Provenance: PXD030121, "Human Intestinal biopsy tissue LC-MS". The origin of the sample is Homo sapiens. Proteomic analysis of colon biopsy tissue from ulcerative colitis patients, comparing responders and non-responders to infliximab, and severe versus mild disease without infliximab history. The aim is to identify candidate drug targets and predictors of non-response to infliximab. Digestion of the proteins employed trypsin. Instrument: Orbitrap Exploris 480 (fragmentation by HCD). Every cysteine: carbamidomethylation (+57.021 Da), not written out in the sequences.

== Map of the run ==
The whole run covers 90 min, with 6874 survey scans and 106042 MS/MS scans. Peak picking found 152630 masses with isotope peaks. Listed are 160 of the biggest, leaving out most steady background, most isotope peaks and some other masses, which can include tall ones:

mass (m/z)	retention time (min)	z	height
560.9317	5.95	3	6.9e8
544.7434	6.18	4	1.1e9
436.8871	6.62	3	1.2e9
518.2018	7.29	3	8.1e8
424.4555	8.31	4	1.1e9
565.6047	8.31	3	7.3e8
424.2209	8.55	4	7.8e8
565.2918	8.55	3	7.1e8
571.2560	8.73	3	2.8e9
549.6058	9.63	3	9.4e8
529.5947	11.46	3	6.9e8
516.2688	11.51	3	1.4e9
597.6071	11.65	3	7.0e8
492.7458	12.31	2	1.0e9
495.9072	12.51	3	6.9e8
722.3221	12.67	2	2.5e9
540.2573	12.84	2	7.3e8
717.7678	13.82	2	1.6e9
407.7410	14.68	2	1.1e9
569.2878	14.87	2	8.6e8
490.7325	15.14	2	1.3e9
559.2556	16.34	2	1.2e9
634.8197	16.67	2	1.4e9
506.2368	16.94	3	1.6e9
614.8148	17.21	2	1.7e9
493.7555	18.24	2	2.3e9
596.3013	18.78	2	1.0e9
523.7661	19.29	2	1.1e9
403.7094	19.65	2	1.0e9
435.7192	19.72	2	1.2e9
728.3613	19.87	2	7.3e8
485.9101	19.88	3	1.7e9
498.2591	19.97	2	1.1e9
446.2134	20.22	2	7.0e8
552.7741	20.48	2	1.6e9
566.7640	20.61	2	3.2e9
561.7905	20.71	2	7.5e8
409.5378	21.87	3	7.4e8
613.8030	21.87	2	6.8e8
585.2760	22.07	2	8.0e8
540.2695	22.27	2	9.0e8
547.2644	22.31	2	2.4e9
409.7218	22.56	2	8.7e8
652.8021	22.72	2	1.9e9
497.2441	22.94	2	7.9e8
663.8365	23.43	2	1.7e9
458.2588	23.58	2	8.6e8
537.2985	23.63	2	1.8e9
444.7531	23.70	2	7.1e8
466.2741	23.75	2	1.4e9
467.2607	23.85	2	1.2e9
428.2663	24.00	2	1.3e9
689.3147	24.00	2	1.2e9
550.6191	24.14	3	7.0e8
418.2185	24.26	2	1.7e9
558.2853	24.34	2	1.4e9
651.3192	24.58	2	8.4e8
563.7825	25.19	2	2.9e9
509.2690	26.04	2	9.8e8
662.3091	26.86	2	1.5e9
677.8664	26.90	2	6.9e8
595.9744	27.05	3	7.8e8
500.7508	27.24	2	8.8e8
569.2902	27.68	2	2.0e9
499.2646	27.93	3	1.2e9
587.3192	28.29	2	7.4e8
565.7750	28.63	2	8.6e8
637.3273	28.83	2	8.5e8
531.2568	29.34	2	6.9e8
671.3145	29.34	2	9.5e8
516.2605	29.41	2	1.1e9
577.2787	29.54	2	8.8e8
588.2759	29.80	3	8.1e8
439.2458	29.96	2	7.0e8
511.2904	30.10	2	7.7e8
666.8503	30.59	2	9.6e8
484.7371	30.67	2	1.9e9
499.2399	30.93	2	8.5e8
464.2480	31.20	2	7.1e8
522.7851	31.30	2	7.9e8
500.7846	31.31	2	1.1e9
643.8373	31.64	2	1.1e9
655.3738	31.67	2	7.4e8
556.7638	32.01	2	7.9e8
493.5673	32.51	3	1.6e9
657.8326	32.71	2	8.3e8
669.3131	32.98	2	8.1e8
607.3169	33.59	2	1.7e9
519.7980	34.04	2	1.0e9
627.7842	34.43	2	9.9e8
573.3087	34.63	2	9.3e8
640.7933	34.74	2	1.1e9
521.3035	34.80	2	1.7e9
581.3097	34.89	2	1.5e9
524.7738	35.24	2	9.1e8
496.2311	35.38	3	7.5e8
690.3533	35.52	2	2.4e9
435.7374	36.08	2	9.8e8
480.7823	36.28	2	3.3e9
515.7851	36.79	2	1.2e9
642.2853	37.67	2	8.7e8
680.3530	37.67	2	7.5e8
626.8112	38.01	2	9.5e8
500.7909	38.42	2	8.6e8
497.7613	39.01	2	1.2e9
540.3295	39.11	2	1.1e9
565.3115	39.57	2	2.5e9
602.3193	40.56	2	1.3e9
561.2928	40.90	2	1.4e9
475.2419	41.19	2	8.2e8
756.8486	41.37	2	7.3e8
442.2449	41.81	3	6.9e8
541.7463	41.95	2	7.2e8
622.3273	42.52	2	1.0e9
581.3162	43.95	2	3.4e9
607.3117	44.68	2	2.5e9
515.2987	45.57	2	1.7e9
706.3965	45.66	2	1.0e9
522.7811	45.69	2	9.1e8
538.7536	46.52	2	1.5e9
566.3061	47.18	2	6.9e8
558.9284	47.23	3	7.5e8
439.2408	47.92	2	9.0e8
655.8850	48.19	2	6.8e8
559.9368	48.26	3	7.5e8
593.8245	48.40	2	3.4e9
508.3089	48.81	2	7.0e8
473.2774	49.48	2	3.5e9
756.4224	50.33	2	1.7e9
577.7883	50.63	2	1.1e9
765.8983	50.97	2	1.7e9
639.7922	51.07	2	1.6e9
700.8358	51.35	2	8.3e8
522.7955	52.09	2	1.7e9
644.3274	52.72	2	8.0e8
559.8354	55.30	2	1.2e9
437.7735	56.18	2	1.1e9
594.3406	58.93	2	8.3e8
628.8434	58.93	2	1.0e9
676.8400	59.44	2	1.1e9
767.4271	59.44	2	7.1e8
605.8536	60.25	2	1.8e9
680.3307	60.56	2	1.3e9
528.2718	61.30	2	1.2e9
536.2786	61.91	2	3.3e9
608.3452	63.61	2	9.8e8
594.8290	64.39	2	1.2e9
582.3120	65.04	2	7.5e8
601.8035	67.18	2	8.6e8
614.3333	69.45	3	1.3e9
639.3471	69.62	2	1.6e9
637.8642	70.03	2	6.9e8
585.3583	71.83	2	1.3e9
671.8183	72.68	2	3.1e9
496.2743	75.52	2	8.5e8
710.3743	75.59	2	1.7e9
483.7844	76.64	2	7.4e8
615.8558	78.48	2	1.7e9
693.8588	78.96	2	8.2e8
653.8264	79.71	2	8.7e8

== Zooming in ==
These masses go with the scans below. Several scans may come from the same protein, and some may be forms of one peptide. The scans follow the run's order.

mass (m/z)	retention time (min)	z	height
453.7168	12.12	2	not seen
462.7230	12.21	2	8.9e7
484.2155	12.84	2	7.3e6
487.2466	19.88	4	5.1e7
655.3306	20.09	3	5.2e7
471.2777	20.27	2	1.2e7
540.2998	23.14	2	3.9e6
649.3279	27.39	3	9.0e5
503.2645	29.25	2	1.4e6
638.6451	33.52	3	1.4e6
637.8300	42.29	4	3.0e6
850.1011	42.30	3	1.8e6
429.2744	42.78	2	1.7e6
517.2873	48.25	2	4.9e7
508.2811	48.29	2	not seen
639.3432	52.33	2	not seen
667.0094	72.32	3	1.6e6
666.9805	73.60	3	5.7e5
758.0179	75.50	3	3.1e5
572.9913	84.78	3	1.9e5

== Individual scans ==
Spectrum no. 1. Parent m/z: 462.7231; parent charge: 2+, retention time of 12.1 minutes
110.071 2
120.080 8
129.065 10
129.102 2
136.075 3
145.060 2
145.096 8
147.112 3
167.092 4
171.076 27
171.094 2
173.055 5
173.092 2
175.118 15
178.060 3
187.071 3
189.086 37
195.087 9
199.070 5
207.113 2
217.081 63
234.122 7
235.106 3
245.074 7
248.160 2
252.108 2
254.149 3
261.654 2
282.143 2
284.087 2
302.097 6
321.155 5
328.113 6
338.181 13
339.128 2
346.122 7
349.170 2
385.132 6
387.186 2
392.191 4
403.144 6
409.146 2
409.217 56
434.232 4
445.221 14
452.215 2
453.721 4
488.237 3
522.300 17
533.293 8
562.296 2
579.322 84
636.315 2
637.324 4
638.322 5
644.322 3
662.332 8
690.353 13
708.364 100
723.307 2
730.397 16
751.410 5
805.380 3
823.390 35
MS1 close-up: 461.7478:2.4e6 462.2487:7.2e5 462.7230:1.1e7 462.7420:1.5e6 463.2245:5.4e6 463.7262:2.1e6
Fragment assignments:
175.118	y1 +R
338.181	y2 +Y
409.217	y3 +A
522.300	y4 +I
261.654	y4²⁺
579.322	y5 +G
708.364	y6 +E
823.390	y7 +D
217.081	b2 +TD
346.122	b3 +E
403.144	b4 +G
321.155	y2-NH3
392.191	y3-NH3
562.296	y5-NH3
690.353	y6-H2O
805.380	y7-H2O
199.070	b2-H2O
328.113	b3-H2O
385.132	b4-H2O
189.086	a2
453.721	precursor-H2O²⁺
187.071	internal EG
207.113	internal AY-CO
235.106	internal AY
245.074	internal DE
284.087	internal DEG-H2O
302.097	internal DEG
136.075	imm(Y)
Rank 1: TDEGIAYR, very high

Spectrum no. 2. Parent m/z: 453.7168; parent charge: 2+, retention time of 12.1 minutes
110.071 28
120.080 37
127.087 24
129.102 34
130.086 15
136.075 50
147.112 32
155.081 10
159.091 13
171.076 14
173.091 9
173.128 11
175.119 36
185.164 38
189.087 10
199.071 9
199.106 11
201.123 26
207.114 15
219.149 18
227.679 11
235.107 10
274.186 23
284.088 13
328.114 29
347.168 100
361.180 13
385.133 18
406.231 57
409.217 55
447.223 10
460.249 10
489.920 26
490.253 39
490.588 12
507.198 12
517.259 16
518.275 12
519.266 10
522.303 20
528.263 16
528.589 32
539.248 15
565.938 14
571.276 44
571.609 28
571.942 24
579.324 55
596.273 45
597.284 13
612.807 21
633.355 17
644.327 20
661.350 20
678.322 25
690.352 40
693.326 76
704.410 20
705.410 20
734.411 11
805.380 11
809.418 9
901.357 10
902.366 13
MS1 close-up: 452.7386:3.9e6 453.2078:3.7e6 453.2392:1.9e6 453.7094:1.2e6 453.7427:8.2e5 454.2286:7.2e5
Compared with scan 1, the neutral mass is about 18.01 Da lighter. Shared peaks include that scan's y1, y3, y4 and y5. Moved by the same mass: scan 1's b3 to 328.114, b4 to 385.133, y6 to 690.352, y7 to 805.380.
Fragment assignments:
175.119	y1 +R
409.217	y3 +AY
522.303	y4 +I
579.324	y5 +G
690.352	y6 +E[-18.0106]
805.380	y7 +D
328.114	b3 +TDE[-18.0106]
385.133	b4 +G
199.071	b2-H2O
189.087	a2
284.088	internal DE[-18.0106]G
136.075	imm(Y)
Rank 1: TDE[-18.0106]GIAYR, moderate; TD[-18.0106]EGIAYR, very low; T[-18.0106]DEGIAYR, very low
Too few site-determining ions to place the modification firmly.

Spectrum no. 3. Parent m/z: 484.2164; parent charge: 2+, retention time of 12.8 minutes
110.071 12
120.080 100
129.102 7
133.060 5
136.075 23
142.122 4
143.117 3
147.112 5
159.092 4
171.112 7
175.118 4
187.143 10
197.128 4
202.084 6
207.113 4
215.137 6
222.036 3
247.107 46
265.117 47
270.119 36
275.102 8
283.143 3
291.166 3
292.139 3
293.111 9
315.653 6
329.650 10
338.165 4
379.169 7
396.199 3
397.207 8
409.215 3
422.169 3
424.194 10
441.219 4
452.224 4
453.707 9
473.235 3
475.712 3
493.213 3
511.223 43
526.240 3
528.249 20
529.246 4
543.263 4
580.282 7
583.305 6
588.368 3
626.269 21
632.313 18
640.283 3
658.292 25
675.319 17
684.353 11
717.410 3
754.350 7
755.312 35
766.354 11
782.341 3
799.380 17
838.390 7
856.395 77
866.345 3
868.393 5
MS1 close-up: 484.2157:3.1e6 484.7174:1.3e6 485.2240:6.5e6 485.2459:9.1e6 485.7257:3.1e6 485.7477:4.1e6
Fragment assignments:
133.060	y1 +N
270.119	y2 +H
441.219	y3 +K[+43.0058]
528.249	y4 +S
675.319	y5 +F
338.165	y5²⁺
838.390	y6 +Y
293.111	b2 +EY
424.194	y3-NH3
511.223	y4-NH3
658.292	y5-NH3
329.650	y5-NH3²⁺
275.102	b2-H2O
422.169	b3-H2O
265.117	a2
396.199	internal SK[+43.0058]H
543.263	internal FSK[+43.0058]H
110.071	imm(H)
120.080	imm(F)
136.075	imm(Y)
Rank 1: EYFSK[+43.0058]HN, high

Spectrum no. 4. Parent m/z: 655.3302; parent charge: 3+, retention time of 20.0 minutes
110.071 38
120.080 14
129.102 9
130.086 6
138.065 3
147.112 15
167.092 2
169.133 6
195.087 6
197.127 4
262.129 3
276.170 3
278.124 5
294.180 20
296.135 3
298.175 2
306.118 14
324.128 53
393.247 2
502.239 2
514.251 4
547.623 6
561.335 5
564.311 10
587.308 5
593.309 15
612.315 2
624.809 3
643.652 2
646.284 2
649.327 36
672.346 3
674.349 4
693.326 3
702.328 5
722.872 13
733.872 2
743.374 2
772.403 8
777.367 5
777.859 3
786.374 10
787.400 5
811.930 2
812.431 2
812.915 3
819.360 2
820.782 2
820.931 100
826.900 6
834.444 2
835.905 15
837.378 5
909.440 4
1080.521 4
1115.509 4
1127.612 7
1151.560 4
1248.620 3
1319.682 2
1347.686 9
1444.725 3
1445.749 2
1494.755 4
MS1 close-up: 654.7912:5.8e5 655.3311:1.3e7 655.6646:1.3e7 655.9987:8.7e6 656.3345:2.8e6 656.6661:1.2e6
Fragment assignments:
147.112	y1 +K
294.180	y2 +F
393.247	y3 +V
197.127	y3²⁺
561.335	y5 +PA
1127.612	y10
564.311	y10²⁺
672.346	y12²⁺ +SE
1444.725	y13 +T
722.872	y13²⁺
772.403	y14²⁺ +V
820.931	y15²⁺ +P
547.623	y15³⁺
593.309	y16³⁺ +H
612.315	y17³⁺ +G
324.128	b3 +EGH
702.328	b13²⁺
786.374	b15²⁺ +PA
835.905	b16²⁺ +V
909.440	b17²⁺ +F
129.102	y1-H2O
130.086	y1-NH3
276.170	y2-H2O
811.930	y15-H2O²⁺
306.118	b3-H2O
502.239	b5-H2O
819.360	b8-H2O
693.326	b13-H2O²⁺
777.367	b15-H2O²⁺
777.859	b15-NH3²⁺
826.900	b16-H2O²⁺
296.135	a3
649.327	precursor-H2O³⁺
167.092	internal GH-CO
195.087	internal GH
298.175	internal PVT
514.251	internal PVTSE
110.071	imm(H)
120.080	imm(F)
812.431	y15-H2O²⁺ M+1
Rank 1: EGHPVTSEPSRPEPAVFK, very high

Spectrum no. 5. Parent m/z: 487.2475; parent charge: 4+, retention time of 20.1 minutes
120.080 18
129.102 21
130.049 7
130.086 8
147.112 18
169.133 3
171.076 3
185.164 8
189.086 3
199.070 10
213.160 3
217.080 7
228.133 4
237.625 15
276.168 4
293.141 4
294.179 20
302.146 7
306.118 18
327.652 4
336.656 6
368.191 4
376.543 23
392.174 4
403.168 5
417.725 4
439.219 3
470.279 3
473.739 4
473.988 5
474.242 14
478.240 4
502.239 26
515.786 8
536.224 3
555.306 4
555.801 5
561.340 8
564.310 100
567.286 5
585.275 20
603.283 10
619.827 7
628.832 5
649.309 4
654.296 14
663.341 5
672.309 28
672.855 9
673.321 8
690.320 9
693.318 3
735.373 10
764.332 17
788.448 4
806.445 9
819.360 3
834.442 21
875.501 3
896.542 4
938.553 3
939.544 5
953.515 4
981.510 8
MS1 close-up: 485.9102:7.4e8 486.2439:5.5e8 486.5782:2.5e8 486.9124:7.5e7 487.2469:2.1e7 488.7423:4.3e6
Against scan 4, this peptide measures about 18.01 Da lighter. Shared peaks include that scan's y1, y2, y5 and y10²⁺. Moved by the same mass, divided by the ion's charge: that scan's b3 to 306.118, b13²⁺ to 693.318.
Fragment assignments:
147.112	y1 +K
294.179	y2 +F
561.340	y5 +PAV
515.786	y9²⁺
564.310	y10²⁺ +P
376.543	y10³⁺
628.832	y11²⁺ +E
306.118	b3 +[-18.0106]-EGH
403.168	b4 +P
502.239	b5 +V
603.283	b6 +T
302.146	b6²⁺
690.320	b7 +S
819.360	b8 +E
693.318	b13²⁺
129.102	y1-H2O
130.086	y1-NH3
276.168	y2-H2O
555.306	y10-H2O²⁺
555.801	y10-NH3²⁺
619.827	y11-H2O²⁺
663.341	y12-H2O²⁺
585.275	b6-H2O
293.141	b6-H2O²⁺
672.309	b7-H2O
336.656	b7-H2O²⁺
474.242	a5
171.076	internal TS-H2O
189.086	internal TS
199.070	internal SE-H2O
217.080	internal SE
567.286	internal PSRPE
120.080	imm(F)
Rank 1: [-18.0106]-EGHPVTSEPSRPEPAVFK, moderate

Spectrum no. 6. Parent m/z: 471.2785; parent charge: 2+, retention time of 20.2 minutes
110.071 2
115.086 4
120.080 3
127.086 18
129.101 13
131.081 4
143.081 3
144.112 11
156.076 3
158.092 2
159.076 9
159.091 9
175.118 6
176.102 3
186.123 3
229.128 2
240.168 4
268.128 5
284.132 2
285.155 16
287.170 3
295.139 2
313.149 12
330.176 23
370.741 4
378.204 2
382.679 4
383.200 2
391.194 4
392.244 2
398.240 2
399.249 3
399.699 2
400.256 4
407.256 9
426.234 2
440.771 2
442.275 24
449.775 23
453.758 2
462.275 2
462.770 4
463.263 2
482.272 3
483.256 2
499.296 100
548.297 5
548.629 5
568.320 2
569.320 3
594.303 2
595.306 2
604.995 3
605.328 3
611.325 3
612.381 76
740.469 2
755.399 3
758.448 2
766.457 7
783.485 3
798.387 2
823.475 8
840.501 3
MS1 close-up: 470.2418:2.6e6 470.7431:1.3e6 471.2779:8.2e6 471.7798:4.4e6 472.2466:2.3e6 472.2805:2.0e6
Fragment assignments:
175.118	y1 +R
442.275	y4 +PGL
499.296	y5 +G
612.381	y6 +L
783.485	y7 +K[+43.0058]
392.244	y7²⁺
840.501	y8 +G
159.076	b2 +TG
330.176	b3 +K[+43.0058]
158.092	y1-NH3
766.457	y7-NH3
823.475	y8-NH3
313.149	b3-NH3
426.234	b4-NH3
482.272	b5-H2O
483.256	b5-NH3
131.081	a2
462.275	precursor-H2O²⁺
229.128	internal GK[+43.0058]
Rank 1: TGK[+43.0058]LGPGLR, high

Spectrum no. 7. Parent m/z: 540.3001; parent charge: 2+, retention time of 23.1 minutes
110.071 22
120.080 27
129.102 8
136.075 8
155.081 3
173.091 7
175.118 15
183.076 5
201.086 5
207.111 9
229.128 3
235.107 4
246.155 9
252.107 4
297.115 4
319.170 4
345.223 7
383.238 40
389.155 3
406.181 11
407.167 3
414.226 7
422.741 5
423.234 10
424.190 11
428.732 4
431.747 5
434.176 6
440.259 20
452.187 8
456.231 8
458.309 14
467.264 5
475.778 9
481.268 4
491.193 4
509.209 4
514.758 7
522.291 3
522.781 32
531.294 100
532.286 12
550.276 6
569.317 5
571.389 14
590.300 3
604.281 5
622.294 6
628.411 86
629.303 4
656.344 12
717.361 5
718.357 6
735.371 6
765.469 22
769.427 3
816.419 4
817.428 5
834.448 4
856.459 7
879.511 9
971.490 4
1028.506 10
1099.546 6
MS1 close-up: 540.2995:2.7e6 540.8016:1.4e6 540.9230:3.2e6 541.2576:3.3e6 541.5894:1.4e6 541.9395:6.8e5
Fragment assignments:
175.118	y1 +R
246.155	y2 +A
345.223	y3 +V
458.309	y4 +L
571.389	y5 +L
628.411	y6 +G
765.469	y7 +H
383.238	y7²⁺
879.511	y8 +N
440.259	y8²⁺
475.778	y9²⁺ +A
201.086	b2 +EA
452.187	b4 +NH
509.209	b5 +G
622.294	b6 +L
735.371	b7 +L
834.448	b8 +V
229.128	y2-NH3
431.747	y8-NH3²⁺
467.264	y9-NH3²⁺
183.076	b2-H2O
297.115	b3-H2O
434.176	b4-H2O
491.193	b5-H2O
604.281	b6-H2O
717.361	b7-H2O
173.091	a2
424.190	a4
531.294	precursor-H2O²⁺
252.107	internal NH
110.071	imm(H)
Rank 1: EANHGLLVAR, very high

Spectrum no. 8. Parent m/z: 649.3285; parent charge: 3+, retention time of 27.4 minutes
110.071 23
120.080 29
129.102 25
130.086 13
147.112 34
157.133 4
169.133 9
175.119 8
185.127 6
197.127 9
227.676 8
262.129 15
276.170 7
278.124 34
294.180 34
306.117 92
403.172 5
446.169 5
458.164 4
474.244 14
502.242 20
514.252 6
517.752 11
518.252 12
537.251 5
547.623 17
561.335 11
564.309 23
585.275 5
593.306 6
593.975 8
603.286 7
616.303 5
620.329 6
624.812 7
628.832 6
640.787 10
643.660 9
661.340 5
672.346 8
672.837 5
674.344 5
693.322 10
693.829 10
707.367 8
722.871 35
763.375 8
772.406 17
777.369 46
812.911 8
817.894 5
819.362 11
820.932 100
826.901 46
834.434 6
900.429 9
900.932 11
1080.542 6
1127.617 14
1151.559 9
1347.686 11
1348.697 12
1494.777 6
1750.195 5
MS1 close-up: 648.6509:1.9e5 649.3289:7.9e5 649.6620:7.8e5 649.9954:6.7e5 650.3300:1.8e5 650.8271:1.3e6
Compared with scan 4, this peptide measures about 18.01 Da lighter. Recurring here: scan 4's y10, y10²⁺, y12²⁺, y13²⁺, y14²⁺, y15²⁺, y15³⁺ and y16³⁺. Moved by the same mass, divided by the ion's charge: scan 4's b3 to 306.117, b13²⁺ to 693.322, b15²⁺ to 777.369, b16²⁺ to 826.901, b17²⁺ to 900.429.
Fragment assignments:
147.112	y1 +K
294.180	y2 +F
197.127	y3²⁺ +V
561.335	y5 +PA
1127.617	y10
564.309	y10²⁺
628.832	y11²⁺ +E
672.346	y12²⁺ +S
722.871	y13²⁺ +T
772.406	y14²⁺ +V
820.932	y15²⁺ +P
547.623	y15³⁺
593.306	y16³⁺ +H
306.117	b3 +[-18.0106]-EGH
403.172	b4 +P
502.242	b5 +V
603.286	b6 +T
819.362	b8 +SE
693.322	b13²⁺
777.369	b15²⁺ +PA
826.901	b16²⁺ +V
900.429	b17²⁺ +F
129.102	y1-H2O
130.086	y1-NH3
276.170	y2-H2O
585.275	b6-H2O
817.894	b16-H2O²⁺
278.124	a3
474.244	a5
110.071	imm(H)
120.080	imm(F)
693.829	b13²⁺ M+1
900.932	b17²⁺ M+1
Rank 1: [-18.0106]-EGHPVTSEPSRPEPAVFK, moderate

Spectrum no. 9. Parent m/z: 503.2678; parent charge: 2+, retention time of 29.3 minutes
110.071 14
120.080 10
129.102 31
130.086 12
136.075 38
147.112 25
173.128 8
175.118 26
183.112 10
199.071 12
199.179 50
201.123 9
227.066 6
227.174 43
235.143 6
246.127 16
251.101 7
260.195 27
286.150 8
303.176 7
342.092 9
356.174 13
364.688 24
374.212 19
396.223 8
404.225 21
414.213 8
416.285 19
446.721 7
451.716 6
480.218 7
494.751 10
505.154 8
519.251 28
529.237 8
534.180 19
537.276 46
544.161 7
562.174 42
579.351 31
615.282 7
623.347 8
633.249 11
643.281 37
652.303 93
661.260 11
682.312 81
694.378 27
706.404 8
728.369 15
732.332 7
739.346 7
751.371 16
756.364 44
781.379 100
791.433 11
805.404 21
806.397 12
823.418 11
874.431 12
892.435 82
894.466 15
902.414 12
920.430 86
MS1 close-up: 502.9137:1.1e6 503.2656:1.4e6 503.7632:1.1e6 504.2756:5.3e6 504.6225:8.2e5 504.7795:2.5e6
Fragment assignments:
147.112	y1 +K
260.195	y2 +L
416.285	y4 +GV
579.351	y5 +Y
694.378	y6 +D
823.418	y7 +E
892.435	y8 +S[-18.0106]
446.721	y8²⁺
183.112	b2 +LS[-18.0106]
129.102	y1-H2O
130.086	y1-NH3
805.404	y7-H2O
874.431	y8-H2O
494.751	precursor-NH3²⁺
136.075	imm(Y)
Rank 1: LS[-18.0106]EDYGVLK, low; LSE[-18.0106]DYGVLK, very low
Too few site-determining ions to place the modification firmly.

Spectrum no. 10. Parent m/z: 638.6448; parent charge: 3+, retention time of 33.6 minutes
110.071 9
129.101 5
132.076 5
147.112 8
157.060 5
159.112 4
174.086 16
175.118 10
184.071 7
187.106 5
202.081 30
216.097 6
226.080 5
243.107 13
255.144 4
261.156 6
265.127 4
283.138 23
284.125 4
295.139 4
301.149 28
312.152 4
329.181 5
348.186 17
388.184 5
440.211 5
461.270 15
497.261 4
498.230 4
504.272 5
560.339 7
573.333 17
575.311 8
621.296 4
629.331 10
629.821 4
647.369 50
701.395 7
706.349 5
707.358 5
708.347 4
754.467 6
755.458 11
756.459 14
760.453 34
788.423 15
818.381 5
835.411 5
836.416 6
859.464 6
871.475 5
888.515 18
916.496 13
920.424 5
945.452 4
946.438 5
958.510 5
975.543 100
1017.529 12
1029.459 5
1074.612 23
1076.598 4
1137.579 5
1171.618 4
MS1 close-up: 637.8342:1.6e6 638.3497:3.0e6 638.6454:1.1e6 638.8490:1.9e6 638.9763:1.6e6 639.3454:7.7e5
Fragment assignments:
175.118	y1 +R
573.333	y5
701.395	y6 +Q
788.423	y7 +S
859.464	y8 +A
916.496	y9 +G
1017.529	y10 +T
836.416	y17²⁺
243.107	b2 +NQ
226.080	b2-NH3
Rank 1: NQSPVDQGATGASQGLLDR, high
Probably mixed in: NSVSQISVLSGGK (2+), giving y1 147.112, b2 202.081, y3 261.156, b3 301.149, y4 348.186, b4 388.184, y5 461.270, y6 560.339, y7 647.369, y8 760.453, y9 888.515, y10 975.543, y11 1074.612

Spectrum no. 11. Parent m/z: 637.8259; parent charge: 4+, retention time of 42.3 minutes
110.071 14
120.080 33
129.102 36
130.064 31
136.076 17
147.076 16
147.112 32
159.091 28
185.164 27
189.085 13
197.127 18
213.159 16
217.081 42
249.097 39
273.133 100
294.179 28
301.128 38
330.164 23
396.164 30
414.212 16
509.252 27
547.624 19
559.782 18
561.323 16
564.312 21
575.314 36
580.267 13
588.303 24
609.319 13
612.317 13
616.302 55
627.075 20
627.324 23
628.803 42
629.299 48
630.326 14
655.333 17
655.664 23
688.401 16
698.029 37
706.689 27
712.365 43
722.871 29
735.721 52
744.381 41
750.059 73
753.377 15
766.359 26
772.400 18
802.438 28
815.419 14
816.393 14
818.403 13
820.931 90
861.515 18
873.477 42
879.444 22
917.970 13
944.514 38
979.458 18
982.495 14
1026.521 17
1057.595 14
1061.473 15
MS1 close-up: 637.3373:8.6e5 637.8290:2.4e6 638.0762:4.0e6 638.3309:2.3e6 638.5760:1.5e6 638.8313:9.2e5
Against scan 4, this peptide measures about 584.31 Da heavier. The peaks in common include that scan's y2, y3²⁺, y10²⁺, y13²⁺, y14²⁺, y15²⁺, y15³⁺ and y17³⁺.
Fragment assignments:
147.112	y1 +K
294.179	y2 +F
197.127	y3²⁺ +V
564.312	y10²⁺
722.871	y13²⁺ +TSE
772.400	y14²⁺ +V
820.931	y15²⁺ +P
547.624	y15³⁺
917.970	y17²⁺ +GH
612.317	y17³⁺
982.495	y18²⁺ +E
655.333	y18³⁺
712.365	y19³⁺ +K[+43.0058]
750.059	y20³⁺ +L
609.319	y21⁴⁺ +W
301.128	b2 +NW
414.212	b3 +L
129.102	y1-H2O
273.133	a2
110.071	imm(H)
120.080	imm(F)
159.091	imm(W)
655.664	y18³⁺ M+1
Rank 1: NWLK[+43.0058]EGHPVTSEPSRPEPAVFK, high

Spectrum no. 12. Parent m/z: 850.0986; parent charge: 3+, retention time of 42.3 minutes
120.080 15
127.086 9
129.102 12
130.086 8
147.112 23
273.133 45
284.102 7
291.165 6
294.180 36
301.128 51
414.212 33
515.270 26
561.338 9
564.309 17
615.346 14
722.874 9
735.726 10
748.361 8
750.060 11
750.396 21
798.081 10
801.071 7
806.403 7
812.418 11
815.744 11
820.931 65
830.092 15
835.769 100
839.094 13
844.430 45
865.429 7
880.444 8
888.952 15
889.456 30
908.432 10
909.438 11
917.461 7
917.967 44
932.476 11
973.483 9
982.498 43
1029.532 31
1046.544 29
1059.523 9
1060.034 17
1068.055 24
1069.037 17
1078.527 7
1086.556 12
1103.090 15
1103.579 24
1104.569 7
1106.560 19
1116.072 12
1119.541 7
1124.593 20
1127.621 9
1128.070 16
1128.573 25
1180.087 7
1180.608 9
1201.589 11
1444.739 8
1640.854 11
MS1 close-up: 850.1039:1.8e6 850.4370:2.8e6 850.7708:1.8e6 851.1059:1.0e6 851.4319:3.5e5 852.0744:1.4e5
Same neutral mass as scan 11, at another charge and at about the same time. Recurring here: scan 11's y1, y2, y10²⁺, y13²⁺, y15²⁺, y17²⁺, y18²⁺ and y20³⁺.
Fragment assignments:
147.112	y1 +K
294.180	y2 +F
561.338	y5 +PAV
1127.621	y10
564.309	y10²⁺
1444.739	y13 +TSE
722.874	y13²⁺
1640.854	y15 +PV
820.931	y15²⁺
889.456	y16²⁺ +H
917.967	y17²⁺ +G
982.498	y18²⁺ +E
1068.055	y19²⁺ +K[+43.0058]
1124.593	y20²⁺ +L
750.060	y20³⁺
301.128	b2 +NW
414.212	b3 +L
908.432	b7
1104.569	b9 +PV
1078.527	b19²⁺
1128.070	b20²⁺ +V
1201.589	b21²⁺ +F
129.102	y1-H2O
130.086	y1-NH3
812.418	y15-NH3²⁺
880.444	y16-H2O²⁺
973.483	y18-H2O²⁺
1059.523	y19-NH3²⁺
1116.072	y20-NH3²⁺
284.102	b2-NH3
1086.556	b9-H2O
1119.541	b20-NH3²⁺
273.133	a2
844.430	precursor-NH3³⁺
120.080	imm(F)
750.396	y20³⁺ M+1
909.438	b7 M+1
1128.573	b20²⁺ M+1
Rank 1: NWLK[+43.0058]EGHPVTSEPSRPEPAVFK, high

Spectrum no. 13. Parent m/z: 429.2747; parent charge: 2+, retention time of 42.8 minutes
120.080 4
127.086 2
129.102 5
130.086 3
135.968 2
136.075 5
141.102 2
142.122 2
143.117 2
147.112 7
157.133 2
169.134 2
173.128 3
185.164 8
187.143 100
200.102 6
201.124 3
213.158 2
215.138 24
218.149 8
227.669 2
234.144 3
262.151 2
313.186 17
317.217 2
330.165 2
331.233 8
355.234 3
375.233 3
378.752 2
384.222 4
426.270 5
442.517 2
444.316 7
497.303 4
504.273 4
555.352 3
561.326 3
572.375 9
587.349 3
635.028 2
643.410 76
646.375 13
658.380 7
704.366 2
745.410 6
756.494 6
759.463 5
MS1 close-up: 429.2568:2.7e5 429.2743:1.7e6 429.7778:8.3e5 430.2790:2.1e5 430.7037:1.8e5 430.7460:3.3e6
Fragment assignments:
147.112	y1 +K
218.149	y2 +A
331.233	y3 +L
444.316	y4 +L
572.375	y5 +Q
643.410	y6 +A
756.494	y7 +L
378.752	y7²⁺
215.138	b2 +TL
129.102	y1-H2O
130.086	y1-NH3
201.124	y2-NH3
555.352	y5-NH3
187.143	a2
200.102	internal AQ
313.186	internal LAQ
355.234	internal QLL
426.270	internal LAQL
Rank 1: TLAQLLAK, very high

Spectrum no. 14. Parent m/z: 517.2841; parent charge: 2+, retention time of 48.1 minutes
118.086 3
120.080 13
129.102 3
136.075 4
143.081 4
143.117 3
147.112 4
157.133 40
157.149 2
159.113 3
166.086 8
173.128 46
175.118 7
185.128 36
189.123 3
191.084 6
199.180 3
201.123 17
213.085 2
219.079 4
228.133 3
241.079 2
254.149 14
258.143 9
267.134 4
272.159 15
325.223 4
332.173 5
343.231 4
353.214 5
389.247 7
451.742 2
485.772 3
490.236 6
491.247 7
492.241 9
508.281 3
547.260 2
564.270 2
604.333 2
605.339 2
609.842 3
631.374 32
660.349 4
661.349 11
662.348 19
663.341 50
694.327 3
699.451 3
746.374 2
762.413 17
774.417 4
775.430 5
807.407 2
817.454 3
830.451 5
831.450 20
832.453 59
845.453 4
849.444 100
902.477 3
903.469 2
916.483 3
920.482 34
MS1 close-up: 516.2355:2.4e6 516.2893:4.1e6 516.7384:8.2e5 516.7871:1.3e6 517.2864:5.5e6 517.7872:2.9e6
Fragment assignments:
175.118	y1 +R
389.247	y3 +TL
631.374	y5 +LE
762.413	y6 +M
849.444	y7 +S
920.482	y8 +A
185.128	b2 +LA
272.159	b3 +S
746.374	b7
902.477	y8-H2O
451.742	y8-H2O²⁺
254.149	b3-H2O
157.133	a2
508.281	precursor-H2O²⁺
191.084	internal SM-CO
219.079	internal SM
Rank 1: LASMLETLR, high

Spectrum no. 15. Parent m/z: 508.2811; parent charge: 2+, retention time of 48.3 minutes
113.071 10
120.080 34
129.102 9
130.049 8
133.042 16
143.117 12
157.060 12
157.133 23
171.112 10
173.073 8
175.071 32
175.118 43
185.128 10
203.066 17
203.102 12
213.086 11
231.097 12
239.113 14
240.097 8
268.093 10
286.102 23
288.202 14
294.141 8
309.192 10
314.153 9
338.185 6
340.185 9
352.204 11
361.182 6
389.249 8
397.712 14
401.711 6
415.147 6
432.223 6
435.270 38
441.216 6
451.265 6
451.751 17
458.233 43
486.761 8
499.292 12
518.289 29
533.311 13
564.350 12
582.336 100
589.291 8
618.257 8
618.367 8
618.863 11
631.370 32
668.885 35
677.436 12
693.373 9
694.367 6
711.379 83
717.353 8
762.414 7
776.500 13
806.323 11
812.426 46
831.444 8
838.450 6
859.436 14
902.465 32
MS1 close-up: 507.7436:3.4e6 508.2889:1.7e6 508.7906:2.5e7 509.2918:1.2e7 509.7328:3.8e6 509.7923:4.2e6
Compared with scan 14, the neutral mass is about 18.01 Da lighter. Recurring here: that scan's b2, y1, y3, y5 and y6. Moved by the same mass: that scan's y7 to 831.444, y8 to 902.465.
Fragment assignments:
175.118	y1 +R
288.202	y2 +L
389.249	y3 +T
518.289	y4 +E
631.370	y5 +L
762.414	y6 +M
831.444	y7 +S[-18.0106]
902.465	y8 +A
451.751	y8²⁺
185.128	b2 +LA
157.133	a2
314.153	internal S[-18.0106]ML
Rank 1: LAS[-18.0106]MLETLR, high

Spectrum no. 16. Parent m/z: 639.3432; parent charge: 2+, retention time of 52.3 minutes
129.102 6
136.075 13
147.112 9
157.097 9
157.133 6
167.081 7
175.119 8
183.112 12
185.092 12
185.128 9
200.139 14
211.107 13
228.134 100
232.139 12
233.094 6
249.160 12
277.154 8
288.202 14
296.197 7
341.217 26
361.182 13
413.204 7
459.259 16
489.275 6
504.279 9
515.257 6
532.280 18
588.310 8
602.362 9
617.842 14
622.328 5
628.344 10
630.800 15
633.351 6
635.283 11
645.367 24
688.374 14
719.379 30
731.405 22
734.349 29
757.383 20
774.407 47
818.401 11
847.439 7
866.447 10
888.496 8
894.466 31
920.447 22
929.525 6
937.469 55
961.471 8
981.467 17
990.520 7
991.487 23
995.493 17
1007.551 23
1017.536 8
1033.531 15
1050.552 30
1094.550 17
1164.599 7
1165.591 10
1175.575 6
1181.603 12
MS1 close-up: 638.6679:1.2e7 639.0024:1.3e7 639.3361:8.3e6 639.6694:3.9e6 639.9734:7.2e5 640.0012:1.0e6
Fragment assignments:
175.119	y1 +R
232.139	y2 +G
361.182	y3 +E
532.280	y4 +K[+43.0058]
645.367	y5 +L
774.407	y6 +E
937.469	y7 +Y
1050.552	y8 +L
1164.599	y9 +N
228.134	b2 +LN
341.217	b3 +L
504.279	b4 +Y
459.259	b7²⁺ +ELK[+43.0058]
515.257	y4-NH3
628.344	y5-NH3
757.383	y6-NH3
920.447	y7-NH3
1033.531	y8-NH3
211.107	b2-NH3
200.139	a2
249.160	internal LY-CO
277.154	internal LY
136.075	imm(Y)
Rank 1: LNLYELK[+43.0058]EGR, high

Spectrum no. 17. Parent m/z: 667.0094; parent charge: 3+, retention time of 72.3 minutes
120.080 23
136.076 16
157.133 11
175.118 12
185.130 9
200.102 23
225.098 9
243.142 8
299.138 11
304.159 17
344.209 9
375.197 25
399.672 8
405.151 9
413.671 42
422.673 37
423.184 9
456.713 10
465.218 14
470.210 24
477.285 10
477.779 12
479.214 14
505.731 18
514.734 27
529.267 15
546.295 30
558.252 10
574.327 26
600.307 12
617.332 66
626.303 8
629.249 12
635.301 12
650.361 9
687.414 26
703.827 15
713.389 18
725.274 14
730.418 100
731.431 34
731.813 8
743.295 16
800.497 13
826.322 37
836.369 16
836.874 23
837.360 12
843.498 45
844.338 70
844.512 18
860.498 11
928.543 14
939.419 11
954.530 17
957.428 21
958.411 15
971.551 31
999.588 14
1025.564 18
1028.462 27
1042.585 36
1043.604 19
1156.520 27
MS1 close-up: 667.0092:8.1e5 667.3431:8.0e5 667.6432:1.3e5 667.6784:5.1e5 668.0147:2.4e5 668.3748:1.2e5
Fragment assignments:
175.118	y1 +R
304.159	y2 +E
375.197	y3 +A
546.295	y4 +K[+43.0058]
617.332	y5 +A
730.418	y6 +L
843.498	y7 +L
971.551	y8 +Q
1042.585	y9 +A
225.098	b2 +SH
629.249	b6
743.295	b7 +N
844.338	b8 +T
422.673	b8²⁺
957.428	b9 +L
479.214	b9²⁺
1028.462	b10 +A
514.734	b10²⁺
1156.520	b11 +Q
635.301	b12²⁺ +L
529.267	y4-NH3
600.307	y5-NH3
713.389	y6-NH3
954.530	y8-NH3
477.285	y8-H2O²⁺
1025.564	y9-NH3
725.274	b7-H2O
826.322	b8-H2O
413.671	b8-H2O²⁺
939.419	b9-H2O
470.210	b9-H2O²⁺
505.731	b10-H2O²⁺
626.303	b12-H2O²⁺
200.102	internal AQ
243.142	internal AK[+43.0058]
Rank 1: SHDTTSNTLAQLLAK[+43.0058]AER, high

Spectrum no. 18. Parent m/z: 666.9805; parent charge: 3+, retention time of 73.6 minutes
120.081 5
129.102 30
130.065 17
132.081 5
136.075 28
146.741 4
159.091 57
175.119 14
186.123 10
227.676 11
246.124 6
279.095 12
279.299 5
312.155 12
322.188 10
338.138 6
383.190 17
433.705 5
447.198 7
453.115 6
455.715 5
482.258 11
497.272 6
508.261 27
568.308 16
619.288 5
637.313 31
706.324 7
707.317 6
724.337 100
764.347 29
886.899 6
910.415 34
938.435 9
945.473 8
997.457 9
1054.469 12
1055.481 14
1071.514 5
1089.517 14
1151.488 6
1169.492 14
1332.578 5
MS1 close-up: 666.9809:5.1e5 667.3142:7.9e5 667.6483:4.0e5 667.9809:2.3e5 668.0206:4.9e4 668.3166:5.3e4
Fragment assignments:
175.119	y1 +R
322.188	y2 +F
508.261	y3 +W
637.313	y4 +E
724.337	y5 +S
910.415	y6 +W
455.715	y6²⁺
997.457	y7 +S
1054.469	y8 +G
1169.492	y9 +D
1332.578	y10 +Y
186.123	b2 +GK
497.272	b5 +PDV
568.308	b6 +A
945.473	b9 +VYD
1089.517	b11 +GS
246.124	y3-NH3²⁺
619.288	y4-H2O
706.324	y5-H2O
707.317	y5-NH3
447.198	y6-NH3²⁺
1151.488	y9-H2O
1071.514	b11-H2O
279.095	internal YD
312.155	internal PDV
383.190	internal PDVA
482.258	internal PDVAV
120.081	imm(F)
136.075	imm(Y)
159.091	imm(W)
1055.481	y8 M+1
Rank 1: GKPDVAVYDGSWSEWFR, very high

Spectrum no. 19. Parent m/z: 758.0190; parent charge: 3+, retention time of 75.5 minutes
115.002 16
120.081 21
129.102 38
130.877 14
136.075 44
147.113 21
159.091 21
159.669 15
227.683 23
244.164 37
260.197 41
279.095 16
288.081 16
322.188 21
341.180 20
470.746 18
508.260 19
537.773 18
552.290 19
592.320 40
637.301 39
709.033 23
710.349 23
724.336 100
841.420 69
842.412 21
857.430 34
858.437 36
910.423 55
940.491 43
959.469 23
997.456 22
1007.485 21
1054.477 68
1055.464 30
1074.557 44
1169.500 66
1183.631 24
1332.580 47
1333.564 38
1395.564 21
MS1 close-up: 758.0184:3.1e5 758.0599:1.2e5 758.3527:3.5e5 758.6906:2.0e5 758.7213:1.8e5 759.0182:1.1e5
Relative to scan 18, the neutral mass is about 273.12 Da heavier. Recurring here: that scan's y3, y4, y5, y6, y7, y8, y9 and y10. Shifted by that mass: that scan's b6 to 841.420 (b8 here).
Fragment assignments:
322.188	y2 +FR
508.260	y3 +W
637.301	y4 +E
724.336	y5 +S
910.423	y6 +W
997.456	y7 +S
1054.477	y8 +G
1169.500	y9 +D
1332.580	y10 +Y
841.420	b8
940.491	b9 +V
470.746	b9²⁺
552.290	b10²⁺ +Y
341.180	internal KPD
120.081	imm(F)
136.075	imm(Y)
159.091	imm(W)
Rank 1: LCGKPDVAVYDGSWSEWFR, very high

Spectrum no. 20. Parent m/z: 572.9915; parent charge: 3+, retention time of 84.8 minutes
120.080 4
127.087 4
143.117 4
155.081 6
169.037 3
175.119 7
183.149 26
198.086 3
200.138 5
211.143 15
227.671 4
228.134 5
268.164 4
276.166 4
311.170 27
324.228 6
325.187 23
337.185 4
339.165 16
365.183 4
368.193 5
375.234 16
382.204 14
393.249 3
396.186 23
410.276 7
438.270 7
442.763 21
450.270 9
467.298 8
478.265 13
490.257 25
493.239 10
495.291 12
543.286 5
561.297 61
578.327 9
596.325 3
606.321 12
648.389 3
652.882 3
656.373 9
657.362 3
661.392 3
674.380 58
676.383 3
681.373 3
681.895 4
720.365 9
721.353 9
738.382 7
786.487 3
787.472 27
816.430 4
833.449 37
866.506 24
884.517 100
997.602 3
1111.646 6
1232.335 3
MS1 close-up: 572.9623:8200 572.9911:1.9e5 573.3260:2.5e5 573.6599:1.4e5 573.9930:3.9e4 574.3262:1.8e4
Fragment assignments:
175.119	y1 +R
276.166	y2 +T
375.234	y3 +V
490.257	y4 +D
561.297	y5 +A
674.380	y6 +L
787.472	y7 +L
884.517	y8 +P
442.763	y8²⁺
997.602	y9 +I
1111.646	y10 +N
661.392	y12²⁺ +PL
339.165	b4
396.186	b5 +G
493.239	b6 +P
606.321	b7 +L
720.365	b8 +N
833.449	b9 +I
543.286	y5-H2O
656.373	y6-H2O
866.506	y8-H2O
652.882	y12-NH3²⁺
816.430	b9-NH3
198.086	a3
311.170	a4
368.193	a5
578.327	a7
127.087	internal GP-CO
155.081	internal GP
183.149	internal PL-CO
200.138	internal LN-CO
211.143	internal PL
228.134	internal LN
268.164	internal LGP
324.228	internal IPL
325.187	internal PLN
438.270	internal PLNI
Rank 1: [-18.0106]-EGGLGPLNIPLLADVTR, moderate

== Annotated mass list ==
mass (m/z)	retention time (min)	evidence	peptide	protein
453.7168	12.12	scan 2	TDE[-18.0106]GIAYR (site uncertain)	PRDX2
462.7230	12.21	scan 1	TDEGIAYR	PRDX2
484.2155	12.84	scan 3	EYFSK[+43.0058]HN	PRDX2
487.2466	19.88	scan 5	[-18.0106]-EGHPVTSEPSRPEPAVFK (uncertain)	TST, if the peptide is right
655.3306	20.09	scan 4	EGHPVTSEPSRPEPAVFK	TST
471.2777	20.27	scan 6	TGK[+43.0058]LGPGLR	TST
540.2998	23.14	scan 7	EANHGLLVAR	CAVIN3
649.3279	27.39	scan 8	[-18.0106]-EGHPVTSEPSRPEPAVFK (uncertain)	TST, if the peptide is right
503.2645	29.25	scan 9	LS[-18.0106]EDYGVLK (site uncertain)	PRDX2
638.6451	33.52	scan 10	NQSPVDQGATGASQGLLDR	SDC1
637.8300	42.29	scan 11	NWLK[+43.0058]EGHPVTSEPSRPEPAVFK	TST
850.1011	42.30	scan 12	NWLK[+43.0058]EGHPVTSEPSRPEPAVFK	TST
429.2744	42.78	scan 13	TLAQLLAK	CAVIN3
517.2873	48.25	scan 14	LASMLETLR	CAVIN3
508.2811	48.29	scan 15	LAS[-18.0106]MLETLR	CAVIN3
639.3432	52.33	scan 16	LNLYELK[+43.0058]EGR	PSMB3
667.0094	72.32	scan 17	SHDTTSNTLAQLLAK[+43.0058]AER	CAVIN3
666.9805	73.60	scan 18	GKPDVAVYDGSWSEWFR	TST
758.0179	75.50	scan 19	LCGKPDVAVYDGSWSEWFR	TST
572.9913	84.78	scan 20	[-18.0106]-EGGLGPLNIPLLADVTR (uncertain)	PRDX2, if the peptide is right

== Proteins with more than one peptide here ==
- Scans 1, 2, 3 and 9: 3 peptides of Peroxiredoxin-2 (PRDX2, P32119). These scans cover residues 111-127 and 192-198 of its 198 residues. Scan 20 may belong here too.
- Scans 4, 6, 11, 12, 18 and 19: 5 peptides of Thiosulfate sulfurtransferase (TST, Q16762). These scans cover residues 22-30, 133-154 and 263-281 of its 297 residues. Scans 5 and 8 may belong here too.
- Scans 7, 13, 14, 15 and 17: 4 peptides of Caveolae-associated protein 3 (CAVIN3, Q969G5). These scans cover residues 32-40, 70-87 and 110-119 of its 261 residues.